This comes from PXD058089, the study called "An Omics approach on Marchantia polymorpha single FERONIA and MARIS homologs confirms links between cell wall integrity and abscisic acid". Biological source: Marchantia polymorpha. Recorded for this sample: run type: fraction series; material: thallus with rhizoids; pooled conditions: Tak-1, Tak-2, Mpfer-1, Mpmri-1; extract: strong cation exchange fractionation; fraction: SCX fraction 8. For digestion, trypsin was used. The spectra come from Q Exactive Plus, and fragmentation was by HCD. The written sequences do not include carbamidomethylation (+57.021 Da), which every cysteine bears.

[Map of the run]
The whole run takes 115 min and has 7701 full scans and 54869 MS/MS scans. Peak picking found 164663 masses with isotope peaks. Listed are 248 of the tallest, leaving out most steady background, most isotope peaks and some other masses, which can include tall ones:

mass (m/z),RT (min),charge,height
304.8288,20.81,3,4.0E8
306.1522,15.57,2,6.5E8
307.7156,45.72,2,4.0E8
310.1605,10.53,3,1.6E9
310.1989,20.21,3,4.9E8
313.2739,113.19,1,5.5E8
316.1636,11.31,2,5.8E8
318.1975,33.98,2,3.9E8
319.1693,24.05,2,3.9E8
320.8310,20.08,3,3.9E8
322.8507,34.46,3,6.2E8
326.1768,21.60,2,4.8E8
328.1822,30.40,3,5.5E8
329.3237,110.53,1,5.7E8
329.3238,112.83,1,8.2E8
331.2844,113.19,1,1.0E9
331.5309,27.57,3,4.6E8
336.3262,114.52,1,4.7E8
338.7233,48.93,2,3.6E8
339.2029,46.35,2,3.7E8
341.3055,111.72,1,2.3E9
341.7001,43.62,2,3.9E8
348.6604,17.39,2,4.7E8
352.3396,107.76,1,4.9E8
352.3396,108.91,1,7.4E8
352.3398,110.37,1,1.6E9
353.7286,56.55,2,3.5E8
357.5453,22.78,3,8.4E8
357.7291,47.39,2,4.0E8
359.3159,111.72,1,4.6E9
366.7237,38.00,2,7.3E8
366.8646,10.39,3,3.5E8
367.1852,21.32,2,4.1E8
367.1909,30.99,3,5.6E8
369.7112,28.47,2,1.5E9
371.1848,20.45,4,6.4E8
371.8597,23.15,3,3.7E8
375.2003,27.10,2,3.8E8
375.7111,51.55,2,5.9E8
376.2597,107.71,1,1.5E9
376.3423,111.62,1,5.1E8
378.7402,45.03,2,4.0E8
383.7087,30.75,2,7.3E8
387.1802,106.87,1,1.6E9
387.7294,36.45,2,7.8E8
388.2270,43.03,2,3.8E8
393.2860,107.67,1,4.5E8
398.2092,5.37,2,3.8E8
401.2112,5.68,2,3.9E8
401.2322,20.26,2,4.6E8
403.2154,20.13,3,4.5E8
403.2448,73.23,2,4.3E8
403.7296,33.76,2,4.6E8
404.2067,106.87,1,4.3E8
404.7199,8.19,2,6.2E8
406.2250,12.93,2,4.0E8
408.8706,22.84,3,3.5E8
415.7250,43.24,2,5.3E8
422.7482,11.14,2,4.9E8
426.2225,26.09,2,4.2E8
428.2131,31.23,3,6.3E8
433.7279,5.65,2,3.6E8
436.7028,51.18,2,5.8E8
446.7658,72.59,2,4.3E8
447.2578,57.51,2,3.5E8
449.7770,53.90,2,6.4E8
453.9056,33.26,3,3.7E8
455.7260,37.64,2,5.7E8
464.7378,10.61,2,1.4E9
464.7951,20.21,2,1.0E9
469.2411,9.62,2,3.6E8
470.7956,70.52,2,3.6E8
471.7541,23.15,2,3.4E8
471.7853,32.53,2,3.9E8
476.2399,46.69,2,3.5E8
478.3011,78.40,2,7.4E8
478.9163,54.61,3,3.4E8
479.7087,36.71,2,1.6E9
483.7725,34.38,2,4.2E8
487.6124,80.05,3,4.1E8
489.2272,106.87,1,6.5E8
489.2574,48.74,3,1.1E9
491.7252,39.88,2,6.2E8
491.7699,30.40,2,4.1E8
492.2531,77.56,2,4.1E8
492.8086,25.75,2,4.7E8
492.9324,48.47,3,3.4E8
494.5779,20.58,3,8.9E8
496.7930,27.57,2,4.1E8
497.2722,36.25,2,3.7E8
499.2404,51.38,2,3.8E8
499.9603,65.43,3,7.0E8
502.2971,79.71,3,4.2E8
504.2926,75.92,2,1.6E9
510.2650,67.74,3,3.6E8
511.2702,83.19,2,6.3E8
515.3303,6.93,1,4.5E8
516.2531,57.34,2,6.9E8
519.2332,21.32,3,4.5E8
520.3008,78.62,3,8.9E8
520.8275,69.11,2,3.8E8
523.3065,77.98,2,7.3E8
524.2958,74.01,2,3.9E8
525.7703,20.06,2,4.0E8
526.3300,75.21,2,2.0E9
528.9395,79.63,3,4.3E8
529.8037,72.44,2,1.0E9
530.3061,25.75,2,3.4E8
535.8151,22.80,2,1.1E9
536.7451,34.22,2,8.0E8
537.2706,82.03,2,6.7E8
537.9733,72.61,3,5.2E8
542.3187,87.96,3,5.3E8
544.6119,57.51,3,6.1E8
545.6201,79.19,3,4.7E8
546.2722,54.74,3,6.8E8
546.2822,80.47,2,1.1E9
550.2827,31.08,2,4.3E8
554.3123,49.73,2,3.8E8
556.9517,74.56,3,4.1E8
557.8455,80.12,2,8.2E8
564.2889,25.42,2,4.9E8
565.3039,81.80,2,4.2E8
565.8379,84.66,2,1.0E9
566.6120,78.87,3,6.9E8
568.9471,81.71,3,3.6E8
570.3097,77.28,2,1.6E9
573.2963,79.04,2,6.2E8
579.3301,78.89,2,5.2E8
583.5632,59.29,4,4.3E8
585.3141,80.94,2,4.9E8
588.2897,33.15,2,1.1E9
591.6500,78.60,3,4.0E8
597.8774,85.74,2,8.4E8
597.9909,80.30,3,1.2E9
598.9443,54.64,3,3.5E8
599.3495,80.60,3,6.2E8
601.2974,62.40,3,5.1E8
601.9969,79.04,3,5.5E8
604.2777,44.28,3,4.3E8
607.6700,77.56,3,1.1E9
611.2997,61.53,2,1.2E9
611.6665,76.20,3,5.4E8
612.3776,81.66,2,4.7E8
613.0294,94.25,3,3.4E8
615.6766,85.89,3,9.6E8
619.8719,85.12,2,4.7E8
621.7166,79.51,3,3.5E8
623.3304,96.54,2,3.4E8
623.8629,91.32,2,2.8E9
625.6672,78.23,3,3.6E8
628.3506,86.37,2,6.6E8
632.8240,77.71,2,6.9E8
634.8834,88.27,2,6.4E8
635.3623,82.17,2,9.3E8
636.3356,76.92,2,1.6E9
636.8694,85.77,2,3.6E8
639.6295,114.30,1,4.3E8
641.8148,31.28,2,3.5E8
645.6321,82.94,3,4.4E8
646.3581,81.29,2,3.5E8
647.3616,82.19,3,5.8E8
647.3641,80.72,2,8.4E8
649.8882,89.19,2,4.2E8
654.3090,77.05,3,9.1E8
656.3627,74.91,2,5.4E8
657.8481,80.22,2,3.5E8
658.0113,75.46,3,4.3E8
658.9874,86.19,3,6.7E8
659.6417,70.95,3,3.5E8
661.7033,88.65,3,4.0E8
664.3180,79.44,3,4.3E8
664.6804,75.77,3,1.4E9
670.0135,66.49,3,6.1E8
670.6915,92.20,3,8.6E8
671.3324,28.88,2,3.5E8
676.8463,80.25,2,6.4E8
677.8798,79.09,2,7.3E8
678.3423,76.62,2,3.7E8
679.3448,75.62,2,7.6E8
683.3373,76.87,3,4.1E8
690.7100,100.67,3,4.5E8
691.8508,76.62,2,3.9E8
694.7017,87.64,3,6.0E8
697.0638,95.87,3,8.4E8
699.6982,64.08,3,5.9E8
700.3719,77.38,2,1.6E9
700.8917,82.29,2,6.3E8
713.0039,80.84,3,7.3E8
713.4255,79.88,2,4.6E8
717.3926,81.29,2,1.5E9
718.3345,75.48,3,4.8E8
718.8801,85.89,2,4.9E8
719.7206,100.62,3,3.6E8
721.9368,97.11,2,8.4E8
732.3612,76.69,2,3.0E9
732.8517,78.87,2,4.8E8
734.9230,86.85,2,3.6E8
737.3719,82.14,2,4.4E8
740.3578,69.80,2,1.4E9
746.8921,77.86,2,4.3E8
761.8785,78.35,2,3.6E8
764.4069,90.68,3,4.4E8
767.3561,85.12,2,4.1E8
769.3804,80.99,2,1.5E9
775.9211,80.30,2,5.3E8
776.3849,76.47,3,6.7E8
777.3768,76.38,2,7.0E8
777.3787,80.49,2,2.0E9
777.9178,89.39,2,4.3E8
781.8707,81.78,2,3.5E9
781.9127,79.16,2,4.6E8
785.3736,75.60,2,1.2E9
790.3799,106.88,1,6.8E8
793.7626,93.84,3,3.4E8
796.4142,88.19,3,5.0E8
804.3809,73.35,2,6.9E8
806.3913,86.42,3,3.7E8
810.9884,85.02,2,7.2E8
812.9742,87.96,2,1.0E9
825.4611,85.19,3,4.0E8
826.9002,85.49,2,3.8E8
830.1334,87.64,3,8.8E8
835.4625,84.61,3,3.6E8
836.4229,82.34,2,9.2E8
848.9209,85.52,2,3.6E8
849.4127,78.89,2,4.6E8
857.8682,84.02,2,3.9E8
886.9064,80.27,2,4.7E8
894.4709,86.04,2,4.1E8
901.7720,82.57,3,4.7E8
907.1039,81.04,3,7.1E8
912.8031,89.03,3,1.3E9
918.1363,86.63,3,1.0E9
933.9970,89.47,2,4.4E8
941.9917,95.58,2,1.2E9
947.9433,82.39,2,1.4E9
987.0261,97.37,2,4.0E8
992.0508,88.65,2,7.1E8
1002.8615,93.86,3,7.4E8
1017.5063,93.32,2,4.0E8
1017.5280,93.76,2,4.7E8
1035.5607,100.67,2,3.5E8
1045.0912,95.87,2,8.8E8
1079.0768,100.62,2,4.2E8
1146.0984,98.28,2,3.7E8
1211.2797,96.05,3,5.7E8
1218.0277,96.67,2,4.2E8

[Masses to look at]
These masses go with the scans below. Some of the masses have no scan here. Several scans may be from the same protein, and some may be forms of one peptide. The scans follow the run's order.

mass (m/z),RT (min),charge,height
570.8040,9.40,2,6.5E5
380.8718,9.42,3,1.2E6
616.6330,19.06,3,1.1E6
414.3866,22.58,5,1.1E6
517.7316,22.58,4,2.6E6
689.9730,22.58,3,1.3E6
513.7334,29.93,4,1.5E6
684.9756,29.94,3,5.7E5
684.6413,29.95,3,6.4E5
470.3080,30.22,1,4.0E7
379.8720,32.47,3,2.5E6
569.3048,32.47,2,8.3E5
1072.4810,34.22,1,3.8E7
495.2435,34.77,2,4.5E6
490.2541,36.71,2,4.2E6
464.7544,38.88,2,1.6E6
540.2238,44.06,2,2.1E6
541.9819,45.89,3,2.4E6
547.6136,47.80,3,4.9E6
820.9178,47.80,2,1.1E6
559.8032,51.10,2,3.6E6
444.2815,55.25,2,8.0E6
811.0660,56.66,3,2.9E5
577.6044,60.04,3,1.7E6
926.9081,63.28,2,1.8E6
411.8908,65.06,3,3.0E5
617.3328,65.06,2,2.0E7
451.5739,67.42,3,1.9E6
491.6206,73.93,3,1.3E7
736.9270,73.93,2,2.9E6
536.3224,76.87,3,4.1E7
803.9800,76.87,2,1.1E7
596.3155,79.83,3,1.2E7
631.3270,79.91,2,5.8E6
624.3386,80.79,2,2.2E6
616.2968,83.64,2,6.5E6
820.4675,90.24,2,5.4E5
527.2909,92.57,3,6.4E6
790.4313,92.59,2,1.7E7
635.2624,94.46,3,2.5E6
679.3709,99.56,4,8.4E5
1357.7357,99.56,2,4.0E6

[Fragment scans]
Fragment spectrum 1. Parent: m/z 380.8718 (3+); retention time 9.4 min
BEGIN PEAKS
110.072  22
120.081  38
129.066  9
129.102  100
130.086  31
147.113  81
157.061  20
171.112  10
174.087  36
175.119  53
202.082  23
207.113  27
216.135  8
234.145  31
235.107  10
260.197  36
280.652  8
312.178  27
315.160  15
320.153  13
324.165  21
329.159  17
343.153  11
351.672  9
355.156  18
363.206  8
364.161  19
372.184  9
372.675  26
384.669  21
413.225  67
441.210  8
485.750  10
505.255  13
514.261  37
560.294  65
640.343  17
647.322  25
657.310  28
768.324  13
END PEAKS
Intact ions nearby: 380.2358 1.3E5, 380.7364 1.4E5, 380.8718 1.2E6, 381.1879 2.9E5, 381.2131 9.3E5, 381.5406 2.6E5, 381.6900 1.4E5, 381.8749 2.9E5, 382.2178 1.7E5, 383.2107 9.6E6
Possible peptides:
- LGSDKGAHDLK	99%
Source protein: non-specific serine/threonine protein kinase (AXG93_2587s1380, A0A176WSA1)
Peak assignments:
ion	m/z
immonium H	110.072
y1-H2O+	129.102
y1-NH3+	130.086
y1+	147.113
b2+	171.112
y2+	260.197
b4-H2O+	355.156
b9++	441.210
y9++	485.750
y10-H2O++	505.255
y10++	514.261
y6+	640.343

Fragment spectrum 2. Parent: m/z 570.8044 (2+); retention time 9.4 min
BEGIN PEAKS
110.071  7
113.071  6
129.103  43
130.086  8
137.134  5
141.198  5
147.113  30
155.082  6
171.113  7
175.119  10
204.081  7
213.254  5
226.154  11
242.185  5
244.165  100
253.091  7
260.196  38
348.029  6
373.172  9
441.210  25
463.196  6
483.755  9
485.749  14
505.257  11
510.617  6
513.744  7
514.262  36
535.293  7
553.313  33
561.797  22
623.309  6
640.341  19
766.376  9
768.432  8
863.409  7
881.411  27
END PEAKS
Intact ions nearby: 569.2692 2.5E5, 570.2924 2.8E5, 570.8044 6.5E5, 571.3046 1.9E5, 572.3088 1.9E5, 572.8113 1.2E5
The same neutral mass as scan 1, in a different charge state and at about the same time. Shared peaks include scan 1's b2+, b9++, y1+, y2+, y6+, y9++ and y10++.
Possible peptides:
- LGSDKGAHDLK	99%
Source protein: non-specific serine/threonine protein kinase (AXG93_2587s1380, A0A176WSA1)
Peak assignments:
ion	m/z
immonium H	110.071
y1-H2O+	129.103
y1-NH3+	130.086
y1+	147.113
b2+	171.113
y2-H2O+	242.185
int HD	253.091
y2+	260.196
b4+	373.172
b9++	441.210
y9++	485.749
y10-H2O++	505.257
y10++	514.262
precursor-H2O++	561.797
y6-NH3+	623.309
y6+	640.341
b8+	766.376
y7+	768.432
b9-H2O+	863.409
b9+	881.411

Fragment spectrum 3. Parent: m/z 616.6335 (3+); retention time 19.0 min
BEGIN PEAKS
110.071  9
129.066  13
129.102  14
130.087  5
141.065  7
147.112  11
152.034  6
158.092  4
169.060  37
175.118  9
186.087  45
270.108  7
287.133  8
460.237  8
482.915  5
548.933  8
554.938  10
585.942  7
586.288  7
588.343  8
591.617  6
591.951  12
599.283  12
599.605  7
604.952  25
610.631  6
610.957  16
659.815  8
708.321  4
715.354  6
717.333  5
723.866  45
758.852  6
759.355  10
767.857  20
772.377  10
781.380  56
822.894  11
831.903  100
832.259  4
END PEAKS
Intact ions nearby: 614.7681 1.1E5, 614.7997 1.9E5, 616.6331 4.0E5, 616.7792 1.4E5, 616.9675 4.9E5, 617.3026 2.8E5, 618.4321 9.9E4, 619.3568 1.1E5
Possible peptides:
- GQTN[+0.9840]GSRPSSASEIRGDK	75%
- anything else	25%
Source protein: Peroxisomal membrane protein PEX14 (Mp_7g18230, A0AAF6C111), if the peptide is right
Peak assignments:
ion	m/z
y1-H2O+	129.102
y1-NH3+	130.087
y1+	147.112
a2+	158.092
b2-NH3+	169.060
b2+	186.087
b3-NH3+	270.108
b3+	287.133
y16+++	554.938
y5+	588.343
precursor-H2O+++	610.631
precursor-NH3+++	610.957
y14-NH3++	715.354
y14++	723.866
y15-H2O++	772.377
y15++	781.380
y16-H2O++	822.894
y16++	831.903

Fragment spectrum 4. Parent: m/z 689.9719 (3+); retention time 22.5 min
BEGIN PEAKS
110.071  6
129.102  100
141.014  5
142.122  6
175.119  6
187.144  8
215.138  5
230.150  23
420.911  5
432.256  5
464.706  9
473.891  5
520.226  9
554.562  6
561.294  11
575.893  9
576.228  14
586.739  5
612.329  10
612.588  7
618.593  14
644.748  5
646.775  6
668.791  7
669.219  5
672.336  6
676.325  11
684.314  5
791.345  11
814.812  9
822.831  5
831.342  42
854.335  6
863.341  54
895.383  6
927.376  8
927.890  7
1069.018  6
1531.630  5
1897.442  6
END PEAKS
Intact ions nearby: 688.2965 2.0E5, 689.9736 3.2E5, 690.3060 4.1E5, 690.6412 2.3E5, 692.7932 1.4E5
Possible peptides:
- ITKPGM[+15.9949]HDDEHDDEGLSR	99%
Source protein: ABC transporter domain-containing protein (AXG93_2619s1120, A0A176VL38)
Peak assignments:
ion	m/z
immonium H	110.071
y1+	175.119
a2+	187.144
b2+	215.138
y4+	432.256
y8++	464.706
y9-H2O++	520.226
y5+	561.294
y15+++	575.893
y15+++ 13C	576.228
y10++	586.739
y16+++	618.593
y6+	676.325
y7+	791.345
y14++	814.812
y15-CH4SO++	831.342
y15-H2O++	854.335
y15++	863.341
b16-NH3++	895.383
y16++	927.376

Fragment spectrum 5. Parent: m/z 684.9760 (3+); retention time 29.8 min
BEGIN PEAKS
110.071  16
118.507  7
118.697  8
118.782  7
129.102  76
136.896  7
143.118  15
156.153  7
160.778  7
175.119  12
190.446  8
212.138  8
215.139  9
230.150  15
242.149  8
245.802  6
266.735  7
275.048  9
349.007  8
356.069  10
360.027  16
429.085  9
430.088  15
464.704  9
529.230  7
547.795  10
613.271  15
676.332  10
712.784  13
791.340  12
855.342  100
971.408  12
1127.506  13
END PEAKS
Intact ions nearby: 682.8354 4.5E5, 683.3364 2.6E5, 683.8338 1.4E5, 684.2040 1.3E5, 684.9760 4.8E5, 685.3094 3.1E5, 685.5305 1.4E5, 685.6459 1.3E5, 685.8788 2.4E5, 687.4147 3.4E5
Possible peptides:
- ITKPGMHDDEHDDEGLSR picked at isotope +1	90%
Source protein: ABC transporter domain-containing protein (AXG93_2619s1120, A0A176VL38)
Peak assignments:
ion	m/z
immonium H	110.071
y1+	175.119
b2+	215.139
y8++	464.704
y9++	529.230
y6+	676.332
y12++	712.784
y7+	791.340
y15++	855.342

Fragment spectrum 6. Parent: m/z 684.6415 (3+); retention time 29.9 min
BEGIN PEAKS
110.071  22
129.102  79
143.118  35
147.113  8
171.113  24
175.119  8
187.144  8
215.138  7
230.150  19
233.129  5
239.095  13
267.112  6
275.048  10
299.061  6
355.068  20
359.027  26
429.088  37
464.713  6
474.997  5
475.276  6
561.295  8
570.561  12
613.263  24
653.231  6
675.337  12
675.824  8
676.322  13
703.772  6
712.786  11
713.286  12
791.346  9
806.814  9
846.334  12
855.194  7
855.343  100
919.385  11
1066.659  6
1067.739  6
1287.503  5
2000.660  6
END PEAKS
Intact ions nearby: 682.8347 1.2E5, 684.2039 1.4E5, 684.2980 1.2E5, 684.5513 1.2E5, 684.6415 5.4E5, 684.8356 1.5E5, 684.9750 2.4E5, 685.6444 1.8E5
Compared with scan 4, the neutral mass is about 15.99 Da lighter. Recurring here: scan 4's b2+, y1+, y5+, y6+, y7+ and y8++. Shifted by that mass, divided by the ion's charge: scan 4's y14++ to 806.814, y15++ to 855.343, y15+++ to 570.561, y16++ to 919.385, y16+++ to 613.263.
Possible peptides:
- ITKPGMHDDEHDDEGLSR	99%
Source protein: ABC transporter domain-containing protein (AXG93_2619s1120, A0A176VL38)
Peak assignments:
ion	m/z
immonium H	110.071
y1+	175.119
a2+	187.144
b2+	215.138
y8++	464.713
y5+	561.295
y15+++	570.561
y16+++	613.263
int PGMHDD	653.231
y6+	676.322
y12-H2O++	703.772
y12++	712.786
y12++ 13C	713.286
y7+	791.346
y14++	806.814
y15-H2O++	846.334
y15++	855.343
y16++	919.385
y11+	1287.503

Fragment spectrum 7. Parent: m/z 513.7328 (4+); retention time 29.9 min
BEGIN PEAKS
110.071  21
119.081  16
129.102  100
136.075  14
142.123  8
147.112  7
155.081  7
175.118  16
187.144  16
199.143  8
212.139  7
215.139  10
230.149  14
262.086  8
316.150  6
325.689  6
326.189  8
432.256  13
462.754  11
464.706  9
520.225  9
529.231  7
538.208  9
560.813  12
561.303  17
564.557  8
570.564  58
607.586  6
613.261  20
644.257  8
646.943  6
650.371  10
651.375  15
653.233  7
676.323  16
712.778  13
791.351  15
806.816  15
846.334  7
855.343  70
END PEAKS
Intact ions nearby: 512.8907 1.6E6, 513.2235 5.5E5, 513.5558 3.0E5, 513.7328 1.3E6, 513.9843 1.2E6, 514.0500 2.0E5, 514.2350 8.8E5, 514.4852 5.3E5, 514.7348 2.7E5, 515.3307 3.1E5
Same neutral mass as scan 6, in a different charge state and at about the same time. Recurring here: that scan's y6+, y7+, y8++, y12++, y14++, y15++, y15+++ and y16+++.
Possible peptides:
- ITKPGMHDDEHDDEGLSR	99%
Source protein: ABC transporter domain-containing protein (AXG93_2619s1120, A0A176VL38)
Peak assignments:
ion	m/z
immonium H	110.071
int PG	155.081
y1+	175.118
a2+	187.144
int TK-H2O	212.139
b2+	215.139
int TK	230.149
y4+	432.256
y8++	464.706
y9-H2O++	520.225
y9++	529.231
y14+++	538.208
y5+	561.303
y15+++	570.564
y16+++	613.261
y11++	644.257
y17+++	646.943
int PGMHDD	653.233
y6+	676.323
y12++	712.778
y7+	791.351
y14++	806.816
y15-H2O++	846.334
y15++	855.343

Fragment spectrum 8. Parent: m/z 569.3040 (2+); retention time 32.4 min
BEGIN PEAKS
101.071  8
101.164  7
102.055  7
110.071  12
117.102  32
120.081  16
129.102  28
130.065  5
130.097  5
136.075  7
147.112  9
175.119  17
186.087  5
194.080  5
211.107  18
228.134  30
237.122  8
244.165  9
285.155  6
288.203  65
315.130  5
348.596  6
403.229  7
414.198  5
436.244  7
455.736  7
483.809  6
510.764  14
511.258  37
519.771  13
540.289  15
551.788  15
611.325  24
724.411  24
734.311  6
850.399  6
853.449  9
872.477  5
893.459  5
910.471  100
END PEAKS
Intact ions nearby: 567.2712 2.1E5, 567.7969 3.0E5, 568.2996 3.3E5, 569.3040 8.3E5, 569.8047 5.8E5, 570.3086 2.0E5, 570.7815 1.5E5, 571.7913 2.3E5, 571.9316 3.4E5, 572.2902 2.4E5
Possible peptides:
- VQGELAHDLR	99%
Source protein: ABC transporter domain-containing protein (AXG93_2619s1120, A0A176VL38)
Peak assignments:
ion	m/z
immonium Q	101.071
immonium E	102.055
immonium H	110.071
y1+	175.119
int QG	186.087
b2-NH3+	211.107
b2+	228.134
b3+	285.155
y2+	288.203
int QGE	315.130
y3+	403.229
b4+	414.198
y8++	455.736
y9-H2O++	510.764
y9-NH3++	511.258
y9++	519.771
y4+	540.289
y5+	611.325
y6+	724.411
b8+	850.399
y7+	853.449
y8+	910.471

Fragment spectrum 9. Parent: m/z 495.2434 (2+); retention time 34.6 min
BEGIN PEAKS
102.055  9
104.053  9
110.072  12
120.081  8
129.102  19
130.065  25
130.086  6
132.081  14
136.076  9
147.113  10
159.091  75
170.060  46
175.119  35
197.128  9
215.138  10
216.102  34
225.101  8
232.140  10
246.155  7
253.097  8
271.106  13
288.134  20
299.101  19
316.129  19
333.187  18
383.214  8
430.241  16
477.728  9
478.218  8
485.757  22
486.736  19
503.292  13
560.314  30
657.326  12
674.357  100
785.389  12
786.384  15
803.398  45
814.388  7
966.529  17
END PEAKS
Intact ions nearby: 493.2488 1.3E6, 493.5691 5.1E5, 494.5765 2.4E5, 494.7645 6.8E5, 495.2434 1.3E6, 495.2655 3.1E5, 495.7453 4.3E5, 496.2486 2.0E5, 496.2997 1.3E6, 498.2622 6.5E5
Possible peptides:
- WENGGITGR	99%
Source protein: Thioredoxin domain-containing protein (AXG93_3105s1050, A0A176WJ45)
Peak assignments:
ion	m/z
immonium E	102.055
immonium W	159.091
y1+	175.119
int IT-H2O	197.128
int IT	215.138
y2+	232.140
a2+	288.134
b2+	316.129
y3+	333.187
y5+	503.292
y6+	560.314
y7-NH3+	657.326
y7+	674.357
y8-H2O+	785.389
y8+	803.398

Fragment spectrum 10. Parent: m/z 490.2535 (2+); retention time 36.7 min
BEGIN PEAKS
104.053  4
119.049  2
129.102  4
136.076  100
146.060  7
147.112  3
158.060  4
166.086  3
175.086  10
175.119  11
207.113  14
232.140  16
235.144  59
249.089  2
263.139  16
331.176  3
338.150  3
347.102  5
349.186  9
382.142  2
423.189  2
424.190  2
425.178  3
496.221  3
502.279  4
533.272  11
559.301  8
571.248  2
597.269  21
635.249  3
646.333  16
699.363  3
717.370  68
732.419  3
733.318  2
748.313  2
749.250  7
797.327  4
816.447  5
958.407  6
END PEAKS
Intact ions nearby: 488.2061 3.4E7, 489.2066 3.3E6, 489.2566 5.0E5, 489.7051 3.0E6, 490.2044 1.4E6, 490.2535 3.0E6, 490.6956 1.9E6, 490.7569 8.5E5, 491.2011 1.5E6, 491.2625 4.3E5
Possible peptides:
- YVASGPMVR	99%
Source protein: Lipoyl synthase, mitochondrial (MARPO_0013s0196, A0A2R6XIR1)
Peak assignments:
ion	m/z
immonium M	104.053
immonium Y	136.076
y1+	175.119
a2+	235.144
b2+	263.139
y4+	502.279
y5+	559.301
y6+	646.333
y7-H2O+	699.363
y7+	717.370

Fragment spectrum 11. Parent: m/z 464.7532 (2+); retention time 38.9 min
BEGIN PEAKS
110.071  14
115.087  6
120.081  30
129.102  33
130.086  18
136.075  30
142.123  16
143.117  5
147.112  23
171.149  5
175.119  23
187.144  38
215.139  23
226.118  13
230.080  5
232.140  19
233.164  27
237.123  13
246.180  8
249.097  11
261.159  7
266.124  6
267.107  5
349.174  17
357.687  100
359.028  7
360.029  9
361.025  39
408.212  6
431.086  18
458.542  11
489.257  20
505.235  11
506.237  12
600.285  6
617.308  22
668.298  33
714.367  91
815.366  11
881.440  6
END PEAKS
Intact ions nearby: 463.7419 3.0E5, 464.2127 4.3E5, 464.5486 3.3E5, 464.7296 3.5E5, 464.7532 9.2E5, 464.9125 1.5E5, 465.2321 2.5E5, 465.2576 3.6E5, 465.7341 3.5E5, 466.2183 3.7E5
Possible peptides:
- ITPQQWR	90%
Source protein: Translocon at the inner envelope membrane of chloroplasts 214 (ORF464, A0A2Z6DT97)
Peak assignments:
ion	m/z
y1+	175.119
a2+	187.144
b2+	215.139
int PQ	226.118
y5-NH3++	349.174
y5++	357.687
y6++	408.212
y3+	489.257
y4-NH3+	600.285
y4+	617.308
y5+	714.367

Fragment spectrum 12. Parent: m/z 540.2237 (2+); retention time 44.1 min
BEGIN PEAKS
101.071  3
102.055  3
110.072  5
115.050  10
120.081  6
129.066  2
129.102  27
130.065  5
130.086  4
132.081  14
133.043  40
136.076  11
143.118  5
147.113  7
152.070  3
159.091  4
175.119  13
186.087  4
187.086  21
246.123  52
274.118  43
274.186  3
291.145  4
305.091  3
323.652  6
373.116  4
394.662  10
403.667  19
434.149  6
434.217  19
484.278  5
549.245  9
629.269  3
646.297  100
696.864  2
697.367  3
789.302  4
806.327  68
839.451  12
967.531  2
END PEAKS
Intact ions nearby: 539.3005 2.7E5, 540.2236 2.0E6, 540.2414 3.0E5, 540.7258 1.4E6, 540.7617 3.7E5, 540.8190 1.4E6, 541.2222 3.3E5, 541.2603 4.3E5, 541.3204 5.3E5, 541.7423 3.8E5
Possible peptides:
- SWCPDCVR	99%
Source protein: Thioredoxin domain-containing protein (AXG93_3105s1050, A0A176WJ45)
Peak assignments:
ion	m/z
immonium C(cam)	133.043
immonium W	159.091
y1+	175.119
a2+	246.123
b2+	274.118
y2+	274.186
y5++	323.652
int CPD	373.116
y6-H2O++	394.662
y6++	403.667
b3+	434.149
y3+	434.217
y4+	549.245
y5-NH3+	629.269
y5+	646.297
y6-NH3+	789.302
y6+	806.327

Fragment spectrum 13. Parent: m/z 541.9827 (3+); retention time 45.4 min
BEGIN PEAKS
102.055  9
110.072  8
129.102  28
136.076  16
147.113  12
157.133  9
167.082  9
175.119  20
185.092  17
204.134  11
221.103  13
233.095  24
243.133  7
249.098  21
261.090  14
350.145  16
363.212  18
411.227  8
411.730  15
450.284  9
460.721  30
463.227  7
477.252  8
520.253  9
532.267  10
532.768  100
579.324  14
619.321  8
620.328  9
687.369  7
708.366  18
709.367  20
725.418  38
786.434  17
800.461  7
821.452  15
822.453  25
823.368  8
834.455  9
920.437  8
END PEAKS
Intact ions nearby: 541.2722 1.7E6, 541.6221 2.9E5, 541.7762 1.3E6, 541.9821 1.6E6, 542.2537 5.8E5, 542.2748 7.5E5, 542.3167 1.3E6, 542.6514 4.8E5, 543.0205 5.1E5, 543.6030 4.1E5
Possible peptides:
- KKTEAEVLPSPPTVK	90%
Source protein: Peroxisomal membrane protein PEX14 (Mp_7g18230, A0AAF6C111)
Peak assignments:
ion	m/z
immonium E	102.055
b2++	129.102
y1+	147.113
y7++	363.212
b6+	687.369
y7+	725.418
b7+	786.434

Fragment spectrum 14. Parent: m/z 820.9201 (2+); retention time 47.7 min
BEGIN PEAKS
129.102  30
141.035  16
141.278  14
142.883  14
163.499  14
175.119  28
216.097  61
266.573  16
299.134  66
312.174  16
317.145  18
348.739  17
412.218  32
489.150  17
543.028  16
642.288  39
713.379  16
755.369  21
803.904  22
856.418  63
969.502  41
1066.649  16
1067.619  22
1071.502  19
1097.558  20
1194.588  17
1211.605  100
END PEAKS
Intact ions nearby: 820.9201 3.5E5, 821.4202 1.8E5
Possible peptides:
- NTTINQLTINSEHR	99%
Source protein: Translocon at the inner envelope membrane of chloroplasts 214 (ORF464, A0A2Z6DT97)
Peak assignments:
ion	m/z
y1+	175.119
b2+	216.097
b3-H2O+	299.134
y2+	312.174
b3+	317.145
b4-H2O+	412.218
y5+	642.288
y12++	713.379
y6+	755.369
y7+	856.418
y8+	969.502
y9+	1097.558
y10-NH3+	1194.588
y10+	1211.605

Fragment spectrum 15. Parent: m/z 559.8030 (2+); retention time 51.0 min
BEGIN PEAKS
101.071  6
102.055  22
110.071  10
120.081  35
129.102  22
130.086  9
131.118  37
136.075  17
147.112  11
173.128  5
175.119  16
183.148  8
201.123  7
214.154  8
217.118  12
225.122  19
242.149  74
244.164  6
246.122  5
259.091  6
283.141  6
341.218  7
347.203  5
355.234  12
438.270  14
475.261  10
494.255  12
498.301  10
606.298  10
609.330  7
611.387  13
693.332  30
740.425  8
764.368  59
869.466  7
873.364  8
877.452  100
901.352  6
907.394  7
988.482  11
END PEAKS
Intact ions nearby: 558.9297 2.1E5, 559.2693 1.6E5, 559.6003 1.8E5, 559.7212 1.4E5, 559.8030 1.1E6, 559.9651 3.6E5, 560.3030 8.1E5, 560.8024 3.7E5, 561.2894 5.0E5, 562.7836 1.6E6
Possible peptides:
- LQLASMQATR	99%
Source protein: Squalene synthase (Mp_4g01910, A0AAF6B5C3)
Peak assignments:
ion	m/z
immonium Q	101.071
y1+	175.119
a2+	214.154
b2-NH3+	225.122
b2+	242.149
y3+	347.203
b3+	355.234
y4+	475.261
y9-H2O++	494.255
y5+	606.298
y6+	693.332
y7+	764.368
y8+	877.452
y9-NH3+	988.482
Likely interfering peptide: RIEVLEEEAGNPPPK, charge 3, m/z 559.96; its peaks: y1+ 147.112, y2+ 244.164, y3+ 341.218, y4+ 438.270, b4+ 498.301, y6+ 609.330, b5+ 611.387, b6+ 740.425, b7+ 869.466

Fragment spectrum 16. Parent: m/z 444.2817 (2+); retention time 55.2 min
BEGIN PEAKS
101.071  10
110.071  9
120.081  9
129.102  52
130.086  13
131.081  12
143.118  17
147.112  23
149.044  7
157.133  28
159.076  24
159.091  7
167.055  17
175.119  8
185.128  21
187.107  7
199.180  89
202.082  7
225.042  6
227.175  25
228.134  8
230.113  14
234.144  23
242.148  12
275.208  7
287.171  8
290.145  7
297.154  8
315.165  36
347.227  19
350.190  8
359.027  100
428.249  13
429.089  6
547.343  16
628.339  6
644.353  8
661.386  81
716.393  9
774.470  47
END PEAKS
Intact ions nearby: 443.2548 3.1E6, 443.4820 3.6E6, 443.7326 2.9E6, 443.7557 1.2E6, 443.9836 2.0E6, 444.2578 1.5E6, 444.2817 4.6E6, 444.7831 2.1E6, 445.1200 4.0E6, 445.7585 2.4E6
Possible peptides:
- ILNSLISK	99%
Source protein: Translocon at the inner envelope membrane of chloroplasts 214 (ORF464, A0A2Z6DT97)
Peak assignments:
ion	m/z
y1-H2O+	129.102
y1-NH3+	130.086
y1+	147.112
a2+	199.180
int NS	202.082
b2+	227.175
int LN	228.134
y2+	234.144
int LNS-H2O	297.154
int LNS	315.165
y3+	347.227
b4+	428.249
y5+	547.343
y6-NH3+	644.353
y6+	661.386
y7+	774.470

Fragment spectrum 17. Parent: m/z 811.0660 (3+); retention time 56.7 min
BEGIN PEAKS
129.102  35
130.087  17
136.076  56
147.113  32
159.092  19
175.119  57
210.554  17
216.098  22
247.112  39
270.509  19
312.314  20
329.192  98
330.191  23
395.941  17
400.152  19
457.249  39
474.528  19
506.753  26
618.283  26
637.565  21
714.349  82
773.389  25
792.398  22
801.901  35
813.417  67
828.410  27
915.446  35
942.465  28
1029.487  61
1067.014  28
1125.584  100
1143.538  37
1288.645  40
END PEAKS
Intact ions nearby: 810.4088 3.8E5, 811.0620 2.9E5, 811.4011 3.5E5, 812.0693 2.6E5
Possible peptides:
- SSSEARPISPIYNSEVEQQPGR	99%
Source protein: Peroxisomal membrane protein PEX14 (Mp_7g18230, A0AAF6C111)
Peak assignments:
ion	m/z
immonium Y	136.076
y1+	175.119
y3+	329.192
y4+	457.249
b10++	506.753
b6+	618.283
y6+	714.349
y7+	813.417
b8+	828.410
b9+	915.446
y8+	942.465
y9+	1029.487
b11+	1125.584
y10+	1143.538
b12+	1288.645

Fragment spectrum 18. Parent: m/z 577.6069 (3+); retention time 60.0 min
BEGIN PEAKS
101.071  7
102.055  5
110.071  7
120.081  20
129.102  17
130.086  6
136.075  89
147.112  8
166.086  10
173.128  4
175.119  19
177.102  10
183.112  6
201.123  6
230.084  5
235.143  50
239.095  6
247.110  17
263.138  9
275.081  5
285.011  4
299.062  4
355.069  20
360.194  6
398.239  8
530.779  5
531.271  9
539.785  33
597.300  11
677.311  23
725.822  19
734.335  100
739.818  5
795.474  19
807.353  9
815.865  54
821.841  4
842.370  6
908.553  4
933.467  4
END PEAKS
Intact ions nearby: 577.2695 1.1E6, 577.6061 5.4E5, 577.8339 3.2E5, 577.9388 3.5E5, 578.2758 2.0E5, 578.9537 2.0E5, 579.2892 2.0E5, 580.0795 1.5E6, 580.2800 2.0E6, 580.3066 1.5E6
Possible peptides:
- VYNCDQFEETLRR picked at isotope +1	99%
Source protein: Uncharacterized protein (AXG93_2727s1260, A0A176VBY7)
Peak assignments:
ion	m/z
immonium Q	101.071
immonium E	102.055
immonium F	120.081
immonium Y	136.075
y1+	175.119
a2+	235.143
b2+	263.138
int NC	275.081
y8-H2O++	530.779
y8-NH3++	531.271
y8++	539.785
y9++	597.300
y10++	677.311
y11-NH3++	725.822
y11++	734.335
y12-NH3++	807.353
y12++	815.865

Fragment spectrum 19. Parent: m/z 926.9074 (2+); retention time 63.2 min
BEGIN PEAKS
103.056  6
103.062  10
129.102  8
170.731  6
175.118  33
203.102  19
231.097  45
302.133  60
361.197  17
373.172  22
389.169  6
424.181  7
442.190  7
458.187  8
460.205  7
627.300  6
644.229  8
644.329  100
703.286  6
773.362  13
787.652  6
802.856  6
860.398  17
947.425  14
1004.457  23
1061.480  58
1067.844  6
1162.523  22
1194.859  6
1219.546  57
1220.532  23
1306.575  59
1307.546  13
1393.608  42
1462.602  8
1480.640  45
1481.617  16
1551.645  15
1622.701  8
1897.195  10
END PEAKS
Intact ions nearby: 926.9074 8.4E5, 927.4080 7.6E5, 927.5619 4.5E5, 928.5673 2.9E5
Possible peptides:
- TEAASSSGTGGSSEPWWR	99%
Source protein: Peroxisomal membrane protein PEX14 (Mp_7g18230, A0AAF6C111)
Peak assignments:
ion	m/z
y1+	175.118
a2+	203.102
b2+	231.097
b3+	302.133
y2+	361.197
b4+	373.172
b5-H2O+	442.190
b5+	460.205
y4-NH3+	627.300
y4+	644.329
y5+	773.362
y16-H2O++	802.856
y6+	860.398
y7+	947.425
y8+	1004.457
y9+	1061.480
y10+	1162.523
y11+	1219.546
y12+	1306.575
y13+	1393.608
y14+	1480.640
y16+	1622.701

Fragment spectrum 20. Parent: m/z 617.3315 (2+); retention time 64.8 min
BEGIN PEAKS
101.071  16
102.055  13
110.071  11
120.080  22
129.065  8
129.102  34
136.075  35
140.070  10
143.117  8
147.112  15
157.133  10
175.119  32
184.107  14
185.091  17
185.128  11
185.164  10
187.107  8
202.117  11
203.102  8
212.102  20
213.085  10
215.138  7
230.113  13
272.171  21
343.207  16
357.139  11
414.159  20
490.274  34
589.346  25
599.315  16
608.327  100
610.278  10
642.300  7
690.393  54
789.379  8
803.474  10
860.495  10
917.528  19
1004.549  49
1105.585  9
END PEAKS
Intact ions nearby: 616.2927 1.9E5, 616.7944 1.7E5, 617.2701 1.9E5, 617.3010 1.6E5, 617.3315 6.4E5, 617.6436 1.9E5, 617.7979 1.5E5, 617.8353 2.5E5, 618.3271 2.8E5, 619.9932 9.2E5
Possible peptides:
- QTSGGLTVFAPR	99%
Source protein: FAS1 domain-containing protein (AXG93_1480s1060, A0A176W0U3)
Peak assignments:
ion	m/z
a1+	101.071
immonium F	120.080
y1+	175.119
a2+	202.117
b2-H2O+	212.102
b2-NH3+	213.085
int LT	215.138
b2+	230.113
y2+	272.171
y3+	343.207
b4-NH3+	357.139
b5-NH3+	414.159
y4+	490.274
y5+	589.346
precursor-H2O++	608.327
y6+	690.393
y7+	803.474
y8+	860.495
y9+	917.528
y10+	1004.549
y11+	1105.585

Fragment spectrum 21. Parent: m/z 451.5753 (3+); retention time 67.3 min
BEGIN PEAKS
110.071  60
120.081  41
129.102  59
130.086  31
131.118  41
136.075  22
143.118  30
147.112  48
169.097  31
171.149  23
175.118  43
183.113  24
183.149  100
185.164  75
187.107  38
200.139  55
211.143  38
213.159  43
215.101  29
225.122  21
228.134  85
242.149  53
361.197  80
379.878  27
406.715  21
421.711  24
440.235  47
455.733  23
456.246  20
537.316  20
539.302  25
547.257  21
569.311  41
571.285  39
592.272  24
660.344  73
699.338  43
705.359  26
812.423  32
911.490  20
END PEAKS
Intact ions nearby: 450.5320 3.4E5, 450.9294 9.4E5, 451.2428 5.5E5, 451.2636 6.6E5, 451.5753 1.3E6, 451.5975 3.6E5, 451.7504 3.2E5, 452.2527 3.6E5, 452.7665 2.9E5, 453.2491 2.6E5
Possible peptides:
- PLVEAHLDACVK picked at isotope +1	90%
Peak assignments:
ion	m/z
immonium H	110.071
y1-H2O+	129.102
y1-NH3+	130.086
y1+	147.112
a2+	183.149
b2+	211.143
y7++	421.711
y10++	571.285
y5+	592.272
y6+	705.359

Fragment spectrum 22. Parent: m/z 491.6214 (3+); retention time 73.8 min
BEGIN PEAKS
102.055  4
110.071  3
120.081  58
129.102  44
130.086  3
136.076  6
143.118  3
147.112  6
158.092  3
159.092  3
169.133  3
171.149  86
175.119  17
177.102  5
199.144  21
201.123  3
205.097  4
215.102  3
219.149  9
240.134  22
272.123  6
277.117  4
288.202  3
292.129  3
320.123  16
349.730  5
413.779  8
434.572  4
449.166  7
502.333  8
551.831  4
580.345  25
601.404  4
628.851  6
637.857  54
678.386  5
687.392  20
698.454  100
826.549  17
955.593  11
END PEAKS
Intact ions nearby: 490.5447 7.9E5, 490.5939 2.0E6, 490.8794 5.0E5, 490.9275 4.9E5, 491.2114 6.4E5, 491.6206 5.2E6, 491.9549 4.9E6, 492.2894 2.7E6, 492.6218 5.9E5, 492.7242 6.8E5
Possible peptides:
- VVDGFEKPVTLLR	99%
Source protein: Thioredoxin domain-containing protein (AXG93_3105s1050, A0A176WJ45)
Peak assignments:
ion	m/z
immonium E	102.055
immonium F	120.081
y1-NH3+	158.092
a2+	171.149
y1+	175.119
int GF-CO	177.102
b2+	199.144
int VT	201.123
int GF	205.097
int VD	215.102
int VDG	272.123
int FE	277.117
y2+	288.202
int DGF	320.123
y6++	349.730
y7++	413.779
int DGFE	449.166
y4+	502.333
y9++	551.831
y10++	580.345
y5+	601.404
y11-H2O++	628.851
y11++	637.857
y12-H2O++	678.386
y12++	687.392
y6+	698.454
y7+	826.549
y8+	955.593

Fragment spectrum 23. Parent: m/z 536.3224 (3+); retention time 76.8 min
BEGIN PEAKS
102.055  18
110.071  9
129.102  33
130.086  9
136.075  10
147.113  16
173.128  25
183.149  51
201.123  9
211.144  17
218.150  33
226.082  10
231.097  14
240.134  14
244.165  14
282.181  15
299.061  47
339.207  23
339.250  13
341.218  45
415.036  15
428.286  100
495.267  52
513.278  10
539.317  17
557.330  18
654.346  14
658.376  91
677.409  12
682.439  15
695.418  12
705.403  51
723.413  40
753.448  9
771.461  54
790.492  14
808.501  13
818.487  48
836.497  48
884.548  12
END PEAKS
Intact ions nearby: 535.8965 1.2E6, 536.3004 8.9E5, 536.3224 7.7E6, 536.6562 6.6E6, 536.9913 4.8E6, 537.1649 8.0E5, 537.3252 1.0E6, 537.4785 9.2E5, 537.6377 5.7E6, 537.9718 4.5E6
Possible peptides:
- ENLRPILLTEPIAK	99%
Source protein: non-specific serine/threonine protein kinase (AXG93_2587s1380, A0A176WSA1)
Peak assignments:
ion	m/z
a1+	102.055
y1-H2O+	129.102
y1-NH3+	130.086
y1+	147.113
int PI-CO	183.149
y2-NH3+	201.123
int PI	211.144
y2+	218.150
b2-H2O+	226.082
int TE	231.097
int PIA	282.181
y4+	428.286
b4-H2O+	495.267
b4+	513.278
y5-H2O+	539.317
y5+	557.330
y6+	658.376
y12++	682.439
a6+	695.418
b6-H2O+	705.403
b6+	723.413
y7-H2O+	753.448
y7+	771.461
a7+	808.501
b7-H2O+	818.487
b7+	836.497
y8+	884.548

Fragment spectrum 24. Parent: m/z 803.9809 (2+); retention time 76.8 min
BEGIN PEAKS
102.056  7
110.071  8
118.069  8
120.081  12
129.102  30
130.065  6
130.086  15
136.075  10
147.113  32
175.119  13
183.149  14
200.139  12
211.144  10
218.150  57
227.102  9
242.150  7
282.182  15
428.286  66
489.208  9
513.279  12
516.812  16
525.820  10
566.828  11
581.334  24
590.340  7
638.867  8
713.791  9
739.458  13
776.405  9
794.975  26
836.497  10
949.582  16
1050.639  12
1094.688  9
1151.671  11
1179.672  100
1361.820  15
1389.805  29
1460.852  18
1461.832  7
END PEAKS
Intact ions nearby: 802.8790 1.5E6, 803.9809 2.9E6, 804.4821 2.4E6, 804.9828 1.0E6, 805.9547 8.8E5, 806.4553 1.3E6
The same neutral mass as scan 23, in a different charge state and at about the same time. Recurring here: scan 23's b4+, b7+, y1+, y2+ and y4+.
Possible peptides:
- ENLRPILLTEPIAK	99%
Source protein: non-specific serine/threonine protein kinase (AXG93_2587s1380, A0A176WSA1)
Peak assignments:
ion	m/z
a1+	102.056
y1-H2O+	129.102
y1-NH3+	130.086
y1+	147.113
int PI-CO	183.149
y2-H2O+	200.139
int PI	211.144
y2+	218.150
int EP	227.102
int PIA	282.182
y4+	428.286
b4+	513.279
b9-H2O++	516.812
b9++	525.820
b10-H2O++	581.334
b10++	590.340
b11++	638.867
y13++	739.458
precursor-H2O++	794.975
b7+	836.497
b8+	949.582
b9+	1050.639
y10+	1094.688
a10+	1151.671
b10+	1179.672
a12+	1361.820
b12+	1389.805
b13+	1460.852

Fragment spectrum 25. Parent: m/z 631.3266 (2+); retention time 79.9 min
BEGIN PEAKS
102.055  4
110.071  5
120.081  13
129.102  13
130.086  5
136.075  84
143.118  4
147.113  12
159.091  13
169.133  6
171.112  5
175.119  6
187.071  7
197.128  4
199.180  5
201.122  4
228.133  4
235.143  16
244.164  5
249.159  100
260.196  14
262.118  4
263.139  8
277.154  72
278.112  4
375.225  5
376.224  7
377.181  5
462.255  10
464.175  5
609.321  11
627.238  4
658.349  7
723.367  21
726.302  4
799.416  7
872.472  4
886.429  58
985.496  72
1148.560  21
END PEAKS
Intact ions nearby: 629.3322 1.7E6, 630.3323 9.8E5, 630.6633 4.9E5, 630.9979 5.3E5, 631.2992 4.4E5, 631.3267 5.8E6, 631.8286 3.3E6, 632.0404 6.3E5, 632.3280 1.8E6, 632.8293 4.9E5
Possible peptides:
- IYVYNFSDLK	99%
Source protein: Uncharacterized protein (AXG93_2727s1260, A0A176VBY7)
Peak assignments:
ion	m/z
immonium F	120.081
y1-H2O+	129.102
y1-NH3+	130.086
immonium Y	136.075
y1+	147.113
int YV-CO	235.143
a2+	249.159
y2+	260.196
int NF	262.118
int YV	263.139
b2+	277.154
int YN	278.112
y3+	375.225
b3+	376.224
int VYN	377.181
y4+	462.255
int NFSD	464.175
y5+	609.321
y6+	723.367
y7+	886.429
y8+	985.496
y9+	1148.560

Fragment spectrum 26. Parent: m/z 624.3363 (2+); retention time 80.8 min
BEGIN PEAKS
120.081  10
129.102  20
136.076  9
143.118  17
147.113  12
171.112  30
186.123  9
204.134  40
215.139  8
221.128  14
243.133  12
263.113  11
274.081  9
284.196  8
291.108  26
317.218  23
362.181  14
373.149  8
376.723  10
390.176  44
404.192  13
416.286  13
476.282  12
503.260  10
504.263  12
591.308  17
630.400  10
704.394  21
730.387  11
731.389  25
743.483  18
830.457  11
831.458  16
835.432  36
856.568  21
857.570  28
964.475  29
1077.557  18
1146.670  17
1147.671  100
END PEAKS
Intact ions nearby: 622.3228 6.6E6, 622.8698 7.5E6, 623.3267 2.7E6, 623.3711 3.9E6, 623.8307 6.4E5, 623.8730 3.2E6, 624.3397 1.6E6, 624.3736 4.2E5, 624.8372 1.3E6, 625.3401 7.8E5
Possible peptides:
- VALEMLDSTLR	99%
Source protein: ABC transporter domain-containing protein (AXG93_2619s1120, A0A176VL38)
Peak assignments:
ion	m/z
a2+	143.118
b2+	171.112
b3+	284.196
y4+	476.282
y5+	591.308
y6+	704.394
y7+	835.432
y8+	964.475
y9+	1077.557

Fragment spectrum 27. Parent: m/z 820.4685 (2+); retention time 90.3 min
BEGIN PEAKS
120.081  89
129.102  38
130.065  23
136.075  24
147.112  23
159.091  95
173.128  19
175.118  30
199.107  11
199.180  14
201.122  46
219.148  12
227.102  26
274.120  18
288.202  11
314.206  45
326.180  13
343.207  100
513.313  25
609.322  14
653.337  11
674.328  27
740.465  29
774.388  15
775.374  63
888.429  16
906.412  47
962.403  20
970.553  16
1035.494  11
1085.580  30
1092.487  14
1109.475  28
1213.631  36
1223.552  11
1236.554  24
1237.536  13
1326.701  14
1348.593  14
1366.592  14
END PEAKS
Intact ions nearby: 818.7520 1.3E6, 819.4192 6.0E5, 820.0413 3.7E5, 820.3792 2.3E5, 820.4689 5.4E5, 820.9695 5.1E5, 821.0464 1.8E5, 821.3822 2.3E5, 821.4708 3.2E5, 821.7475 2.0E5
Possible peptides: unidentified

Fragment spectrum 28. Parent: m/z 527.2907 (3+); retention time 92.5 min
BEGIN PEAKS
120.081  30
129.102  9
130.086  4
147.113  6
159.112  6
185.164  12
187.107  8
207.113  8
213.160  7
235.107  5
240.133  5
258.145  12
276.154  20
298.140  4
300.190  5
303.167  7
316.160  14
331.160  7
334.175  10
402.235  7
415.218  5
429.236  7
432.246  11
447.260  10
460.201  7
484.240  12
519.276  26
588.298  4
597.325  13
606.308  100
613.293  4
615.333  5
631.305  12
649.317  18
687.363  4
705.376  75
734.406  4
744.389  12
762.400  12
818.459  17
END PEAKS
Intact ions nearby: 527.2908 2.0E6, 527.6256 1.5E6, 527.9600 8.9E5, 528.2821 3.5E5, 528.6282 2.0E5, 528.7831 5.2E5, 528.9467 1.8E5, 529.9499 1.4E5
Possible peptides:
- FSVLSDLLVSSGVEK	99%
Source protein: FAS1 domain-containing protein (AXG93_1480s1060, A0A176W0U3)
Peak assignments:
ion	m/z
immonium F	120.081
y1-H2O+	129.102
y1-NH3+	130.086
y1+	147.113
int SV-CO	159.112
int VL-CO	185.164
int SV	187.107
a2+	207.113
int VL	213.160
b2+	235.107
y2-H2O+	258.145
y2+	276.154
int SVL	300.190
int VSSG	331.160
b3+	334.175
y4-NH3+	415.218
int LSDL	429.236
y4+	432.246
b4+	447.260
y5+	519.276
y6-H2O+	588.298
y6+	606.308
y12-NH3++	615.333
b6-H2O+	631.305
b6+	649.317
y7-H2O+	687.363
y7+	705.376
a7+	734.406
b7-H2O+	744.389
b7+	762.400
y8+	818.459

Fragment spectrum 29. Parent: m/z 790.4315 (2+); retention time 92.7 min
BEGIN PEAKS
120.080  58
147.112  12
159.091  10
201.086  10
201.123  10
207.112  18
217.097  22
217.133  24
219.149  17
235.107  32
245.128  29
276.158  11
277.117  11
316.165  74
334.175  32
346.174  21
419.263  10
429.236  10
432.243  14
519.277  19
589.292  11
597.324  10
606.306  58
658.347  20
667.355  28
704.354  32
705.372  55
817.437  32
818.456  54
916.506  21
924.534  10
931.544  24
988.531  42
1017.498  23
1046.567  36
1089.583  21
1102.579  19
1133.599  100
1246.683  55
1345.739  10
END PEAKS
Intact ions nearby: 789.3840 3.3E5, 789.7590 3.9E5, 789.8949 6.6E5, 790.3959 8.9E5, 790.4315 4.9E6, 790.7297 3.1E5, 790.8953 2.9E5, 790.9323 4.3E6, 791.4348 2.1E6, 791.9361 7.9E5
Same neutral mass as scan 28, at another charge and at about the same time. Recurring here: that scan's b2+, b3+, y1+, y4+, y5+, y6+, y7+ and y8+.
Possible peptides:
- FSVLSDLLVSSGVEK	99%
Source protein: FAS1 domain-containing protein (AXG93_1480s1060, A0A176W0U3)
Peak assignments:
ion	m/z
immonium F	120.080
y1+	147.112
int LS	201.123
a2+	207.112
b2-H2O+	217.097
b2+	235.107
b3-H2O+	316.165
b3+	334.175
y4+	432.243
y5+	519.277
y6+	606.306
y7+	705.372
y8+	818.456
y9+	931.544
y10+	1046.567
y11+	1133.599
y12+	1246.683
y13+	1345.739

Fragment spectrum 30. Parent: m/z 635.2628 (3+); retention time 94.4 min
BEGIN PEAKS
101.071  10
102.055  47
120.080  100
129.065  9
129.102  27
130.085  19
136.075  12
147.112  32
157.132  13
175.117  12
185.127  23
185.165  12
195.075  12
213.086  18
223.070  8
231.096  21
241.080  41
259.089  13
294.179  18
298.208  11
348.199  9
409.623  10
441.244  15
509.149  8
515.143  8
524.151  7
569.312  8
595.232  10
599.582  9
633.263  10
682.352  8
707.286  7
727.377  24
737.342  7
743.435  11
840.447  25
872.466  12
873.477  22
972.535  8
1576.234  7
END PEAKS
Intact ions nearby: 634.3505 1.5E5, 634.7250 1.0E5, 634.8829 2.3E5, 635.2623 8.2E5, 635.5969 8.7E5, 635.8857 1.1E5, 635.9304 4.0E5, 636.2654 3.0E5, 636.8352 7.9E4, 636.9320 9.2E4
Possible peptides: unassigned

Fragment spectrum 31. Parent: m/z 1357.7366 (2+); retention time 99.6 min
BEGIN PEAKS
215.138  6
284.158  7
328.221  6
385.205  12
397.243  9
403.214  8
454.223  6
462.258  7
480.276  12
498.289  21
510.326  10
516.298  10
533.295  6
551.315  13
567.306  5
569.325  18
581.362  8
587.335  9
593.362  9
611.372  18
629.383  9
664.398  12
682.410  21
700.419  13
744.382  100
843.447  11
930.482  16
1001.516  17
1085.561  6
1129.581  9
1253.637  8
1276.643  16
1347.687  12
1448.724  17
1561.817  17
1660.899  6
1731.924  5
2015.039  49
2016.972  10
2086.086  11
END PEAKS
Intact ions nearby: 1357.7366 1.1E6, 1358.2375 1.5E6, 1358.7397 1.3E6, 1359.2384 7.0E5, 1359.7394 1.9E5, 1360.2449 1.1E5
Possible peptides:
- TSITLLAPADAVLTAFQASVPNADTVK	99%
Source protein: FAS1 domain-containing protein (AXG93_1480s1060, A0A176W0U3)
Peak assignments:
ion	m/z
int IT	215.138
b3-H2O+	284.158
int ITL	328.221
b4-H2O+	385.205
b4+	403.214
y4+	462.258
b5-H2O+	498.289
b5+	516.298
y5+	533.295
b6-H2O+	611.372
b6+	629.383
b7-H2O+	682.410
b7+	700.419
y7+	744.382
y8+	843.447
y9+	930.482
y10+	1001.516
y11+	1129.581
y12+	1276.643
y13+	1347.687
y14+	1448.724
y15+	1561.817
y16+	1660.899
y17+	1731.924
y20+	2015.039
y21+	2086.086

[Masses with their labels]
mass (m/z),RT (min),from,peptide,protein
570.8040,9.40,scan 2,LGSDKGAHDLK,non-specific serine/threonine protein kinase (A0A176WSA1)
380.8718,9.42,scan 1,LGSDKGAHDLK,non-specific serine/threonine protein kinase (A0A176WSA1)
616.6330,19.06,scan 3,GQTN[+0.9840]GSRPSSASEIRGDK (uncertain),"Peroxisomal membrane protein PEX14 (A0AAF6C111), if the peptide is right"
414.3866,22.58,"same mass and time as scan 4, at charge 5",ITKPGM[+15.9949]HDDEHDDEGLSR,ABC transporter domain-containing protein (A0A176VL38)
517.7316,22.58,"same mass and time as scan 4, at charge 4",ITKPGM[+15.9949]HDDEHDDEGLSR,ABC transporter domain-containing protein (A0A176VL38)
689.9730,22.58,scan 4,ITKPGM[+15.9949]HDDEHDDEGLSR,ABC transporter domain-containing protein (A0A176VL38)
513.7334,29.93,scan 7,ITKPGMHDDEHDDEGLSR,ABC transporter domain-containing protein (A0A176VL38)
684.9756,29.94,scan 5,ITKPGMHDDEHDDEGLSR picked at isotope +1,ABC transporter domain-containing protein (A0A176VL38)
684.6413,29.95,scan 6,ITKPGMHDDEHDDEGLSR,ABC transporter domain-containing protein (A0A176VL38)
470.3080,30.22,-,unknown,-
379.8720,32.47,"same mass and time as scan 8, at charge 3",VQGELAHDLR,ABC transporter domain-containing protein (A0A176VL38)
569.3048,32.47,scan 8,VQGELAHDLR,ABC transporter domain-containing protein (A0A176VL38)
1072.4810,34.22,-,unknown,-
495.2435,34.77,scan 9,WENGGITGR,Thioredoxin domain-containing protein (A0A176WJ45)
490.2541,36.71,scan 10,YVASGPMVR,"Lipoyl synthase, mitochondrial (A0A2R6XIR1)"
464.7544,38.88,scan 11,ITPQQWR,ORF464
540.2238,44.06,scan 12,SWCPDCVR,Thioredoxin domain-containing protein (A0A176WJ45)
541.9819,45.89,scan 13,KKTEAEVLPSPPTVK,Peroxisomal membrane protein PEX14 (A0AAF6C111)
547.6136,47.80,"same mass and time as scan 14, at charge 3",NTTINQLTINSEHR,ORF464
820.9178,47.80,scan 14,NTTINQLTINSEHR,ORF464
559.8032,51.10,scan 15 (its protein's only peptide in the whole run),LQLASMQATR,Squalene synthase (A0AAF6B5C3) (rests on one peptide)
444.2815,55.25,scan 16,ILNSLISK,ORF464
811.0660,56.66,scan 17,SSSEARPISPIYNSEVEQQPGR,Peroxisomal membrane protein PEX14 (A0AAF6C111)
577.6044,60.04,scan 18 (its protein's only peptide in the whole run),VYNCDQFEETLRR picked at isotope +1,Uncharacterized protein (A0A176VBY7) (rests on one peptide)
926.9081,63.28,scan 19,TEAASSSGTGGSSEPWWR,Peroxisomal membrane protein PEX14 (A0AAF6C111)
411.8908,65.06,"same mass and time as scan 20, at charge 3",QTSGGLTVFAPR,FAS1 domain-containing protein (A0A176W0U3)
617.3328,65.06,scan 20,QTSGGLTVFAPR,FAS1 domain-containing protein (A0A176W0U3)
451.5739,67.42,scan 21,PLVEAHLDACVK picked at isotope +1,-
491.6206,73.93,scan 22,VVDGFEKPVTLLR,Thioredoxin domain-containing protein (A0A176WJ45)
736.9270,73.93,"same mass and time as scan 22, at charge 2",VVDGFEKPVTLLR,Thioredoxin domain-containing protein (A0A176WJ45)
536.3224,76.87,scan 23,ENLRPILLTEPIAK,non-specific serine/threonine protein kinase (A0A176WSA1)
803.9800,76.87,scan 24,ENLRPILLTEPIAK,non-specific serine/threonine protein kinase (A0A176WSA1)
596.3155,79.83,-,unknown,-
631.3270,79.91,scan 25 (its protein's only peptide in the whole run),IYVYNFSDLK,Uncharacterized protein (A0A176VBY7) (rests on one peptide)
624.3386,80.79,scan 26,VALEMLDSTLR,ABC transporter domain-containing protein (A0A176VL38)
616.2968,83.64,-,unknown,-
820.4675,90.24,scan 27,unknown,-
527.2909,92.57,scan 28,FSVLSDLLVSSGVEK,FAS1 domain-containing protein (A0A176W0U3)
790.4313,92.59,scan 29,FSVLSDLLVSSGVEK,FAS1 domain-containing protein (A0A176W0U3)
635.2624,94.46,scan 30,unknown,-
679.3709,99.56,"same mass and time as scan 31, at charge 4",TSITLLAPADAVLTAFQASVPNADTVK,FAS1 domain-containing protein (A0A176W0U3)
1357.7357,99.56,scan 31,TSITLLAPADAVLTAFQASVPNADTVK,FAS1 domain-containing protein (A0A176W0U3)

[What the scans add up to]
- Scans 1, 2, 23 and 24: 2 peptides of non-specific serine/threonine protein kinase (AXG93_2587s1380, A0A176WSA1). These scans cover residues 951-964 and 1053-1063 of its 1115 residues.
- Scans 4, 5, 6, 7, 8 and 26: 3 peptides of ABC transporter domain-containing protein (AXG93_2619s1120, A0A176VL38). These scans cover residues 1100-1109, 1241-1258 and 1321-1331 of its 1574 residues.
- Scans 9, 12 and 22: 3 peptides of Thioredoxin domain-containing protein (AXG93_3105s1050, A0A176WJ45). These scans cover residues 169-176, 184-196 and 229-237 of its 254 residues.
- Scans 11, 14 and 16: 3 peptides of Translocon at the inner envelope membrane of chloroplasts 214 (ORF464, A0A2Z6DT97). These scans cover residues 84-90, 305-318 and 391-398 of its 464 residues.
- Scans 13, 17 and 19: 3 peptides of Peroxisomal membrane protein PEX14 (Mp_7g18230, A0AAF6C111). These scans cover residues 397-418 and 437-469 of its 610 residues. Scan 3 may belong here too.
- Scans 18 and 25: 2 peptides of Uncharacterized protein (AXG93_2727s1260, A0A176VBY7). These scans cover residues 114-126 and 198-207 of its 499 residues.
- Scans 20, 28, 29 and 31: 3 peptides of FAS1 domain-containing protein (AXG93_1480s1060, A0A176W0U3). These scans cover residues 88-102, 108-134 and 267-278 of its 460 residues.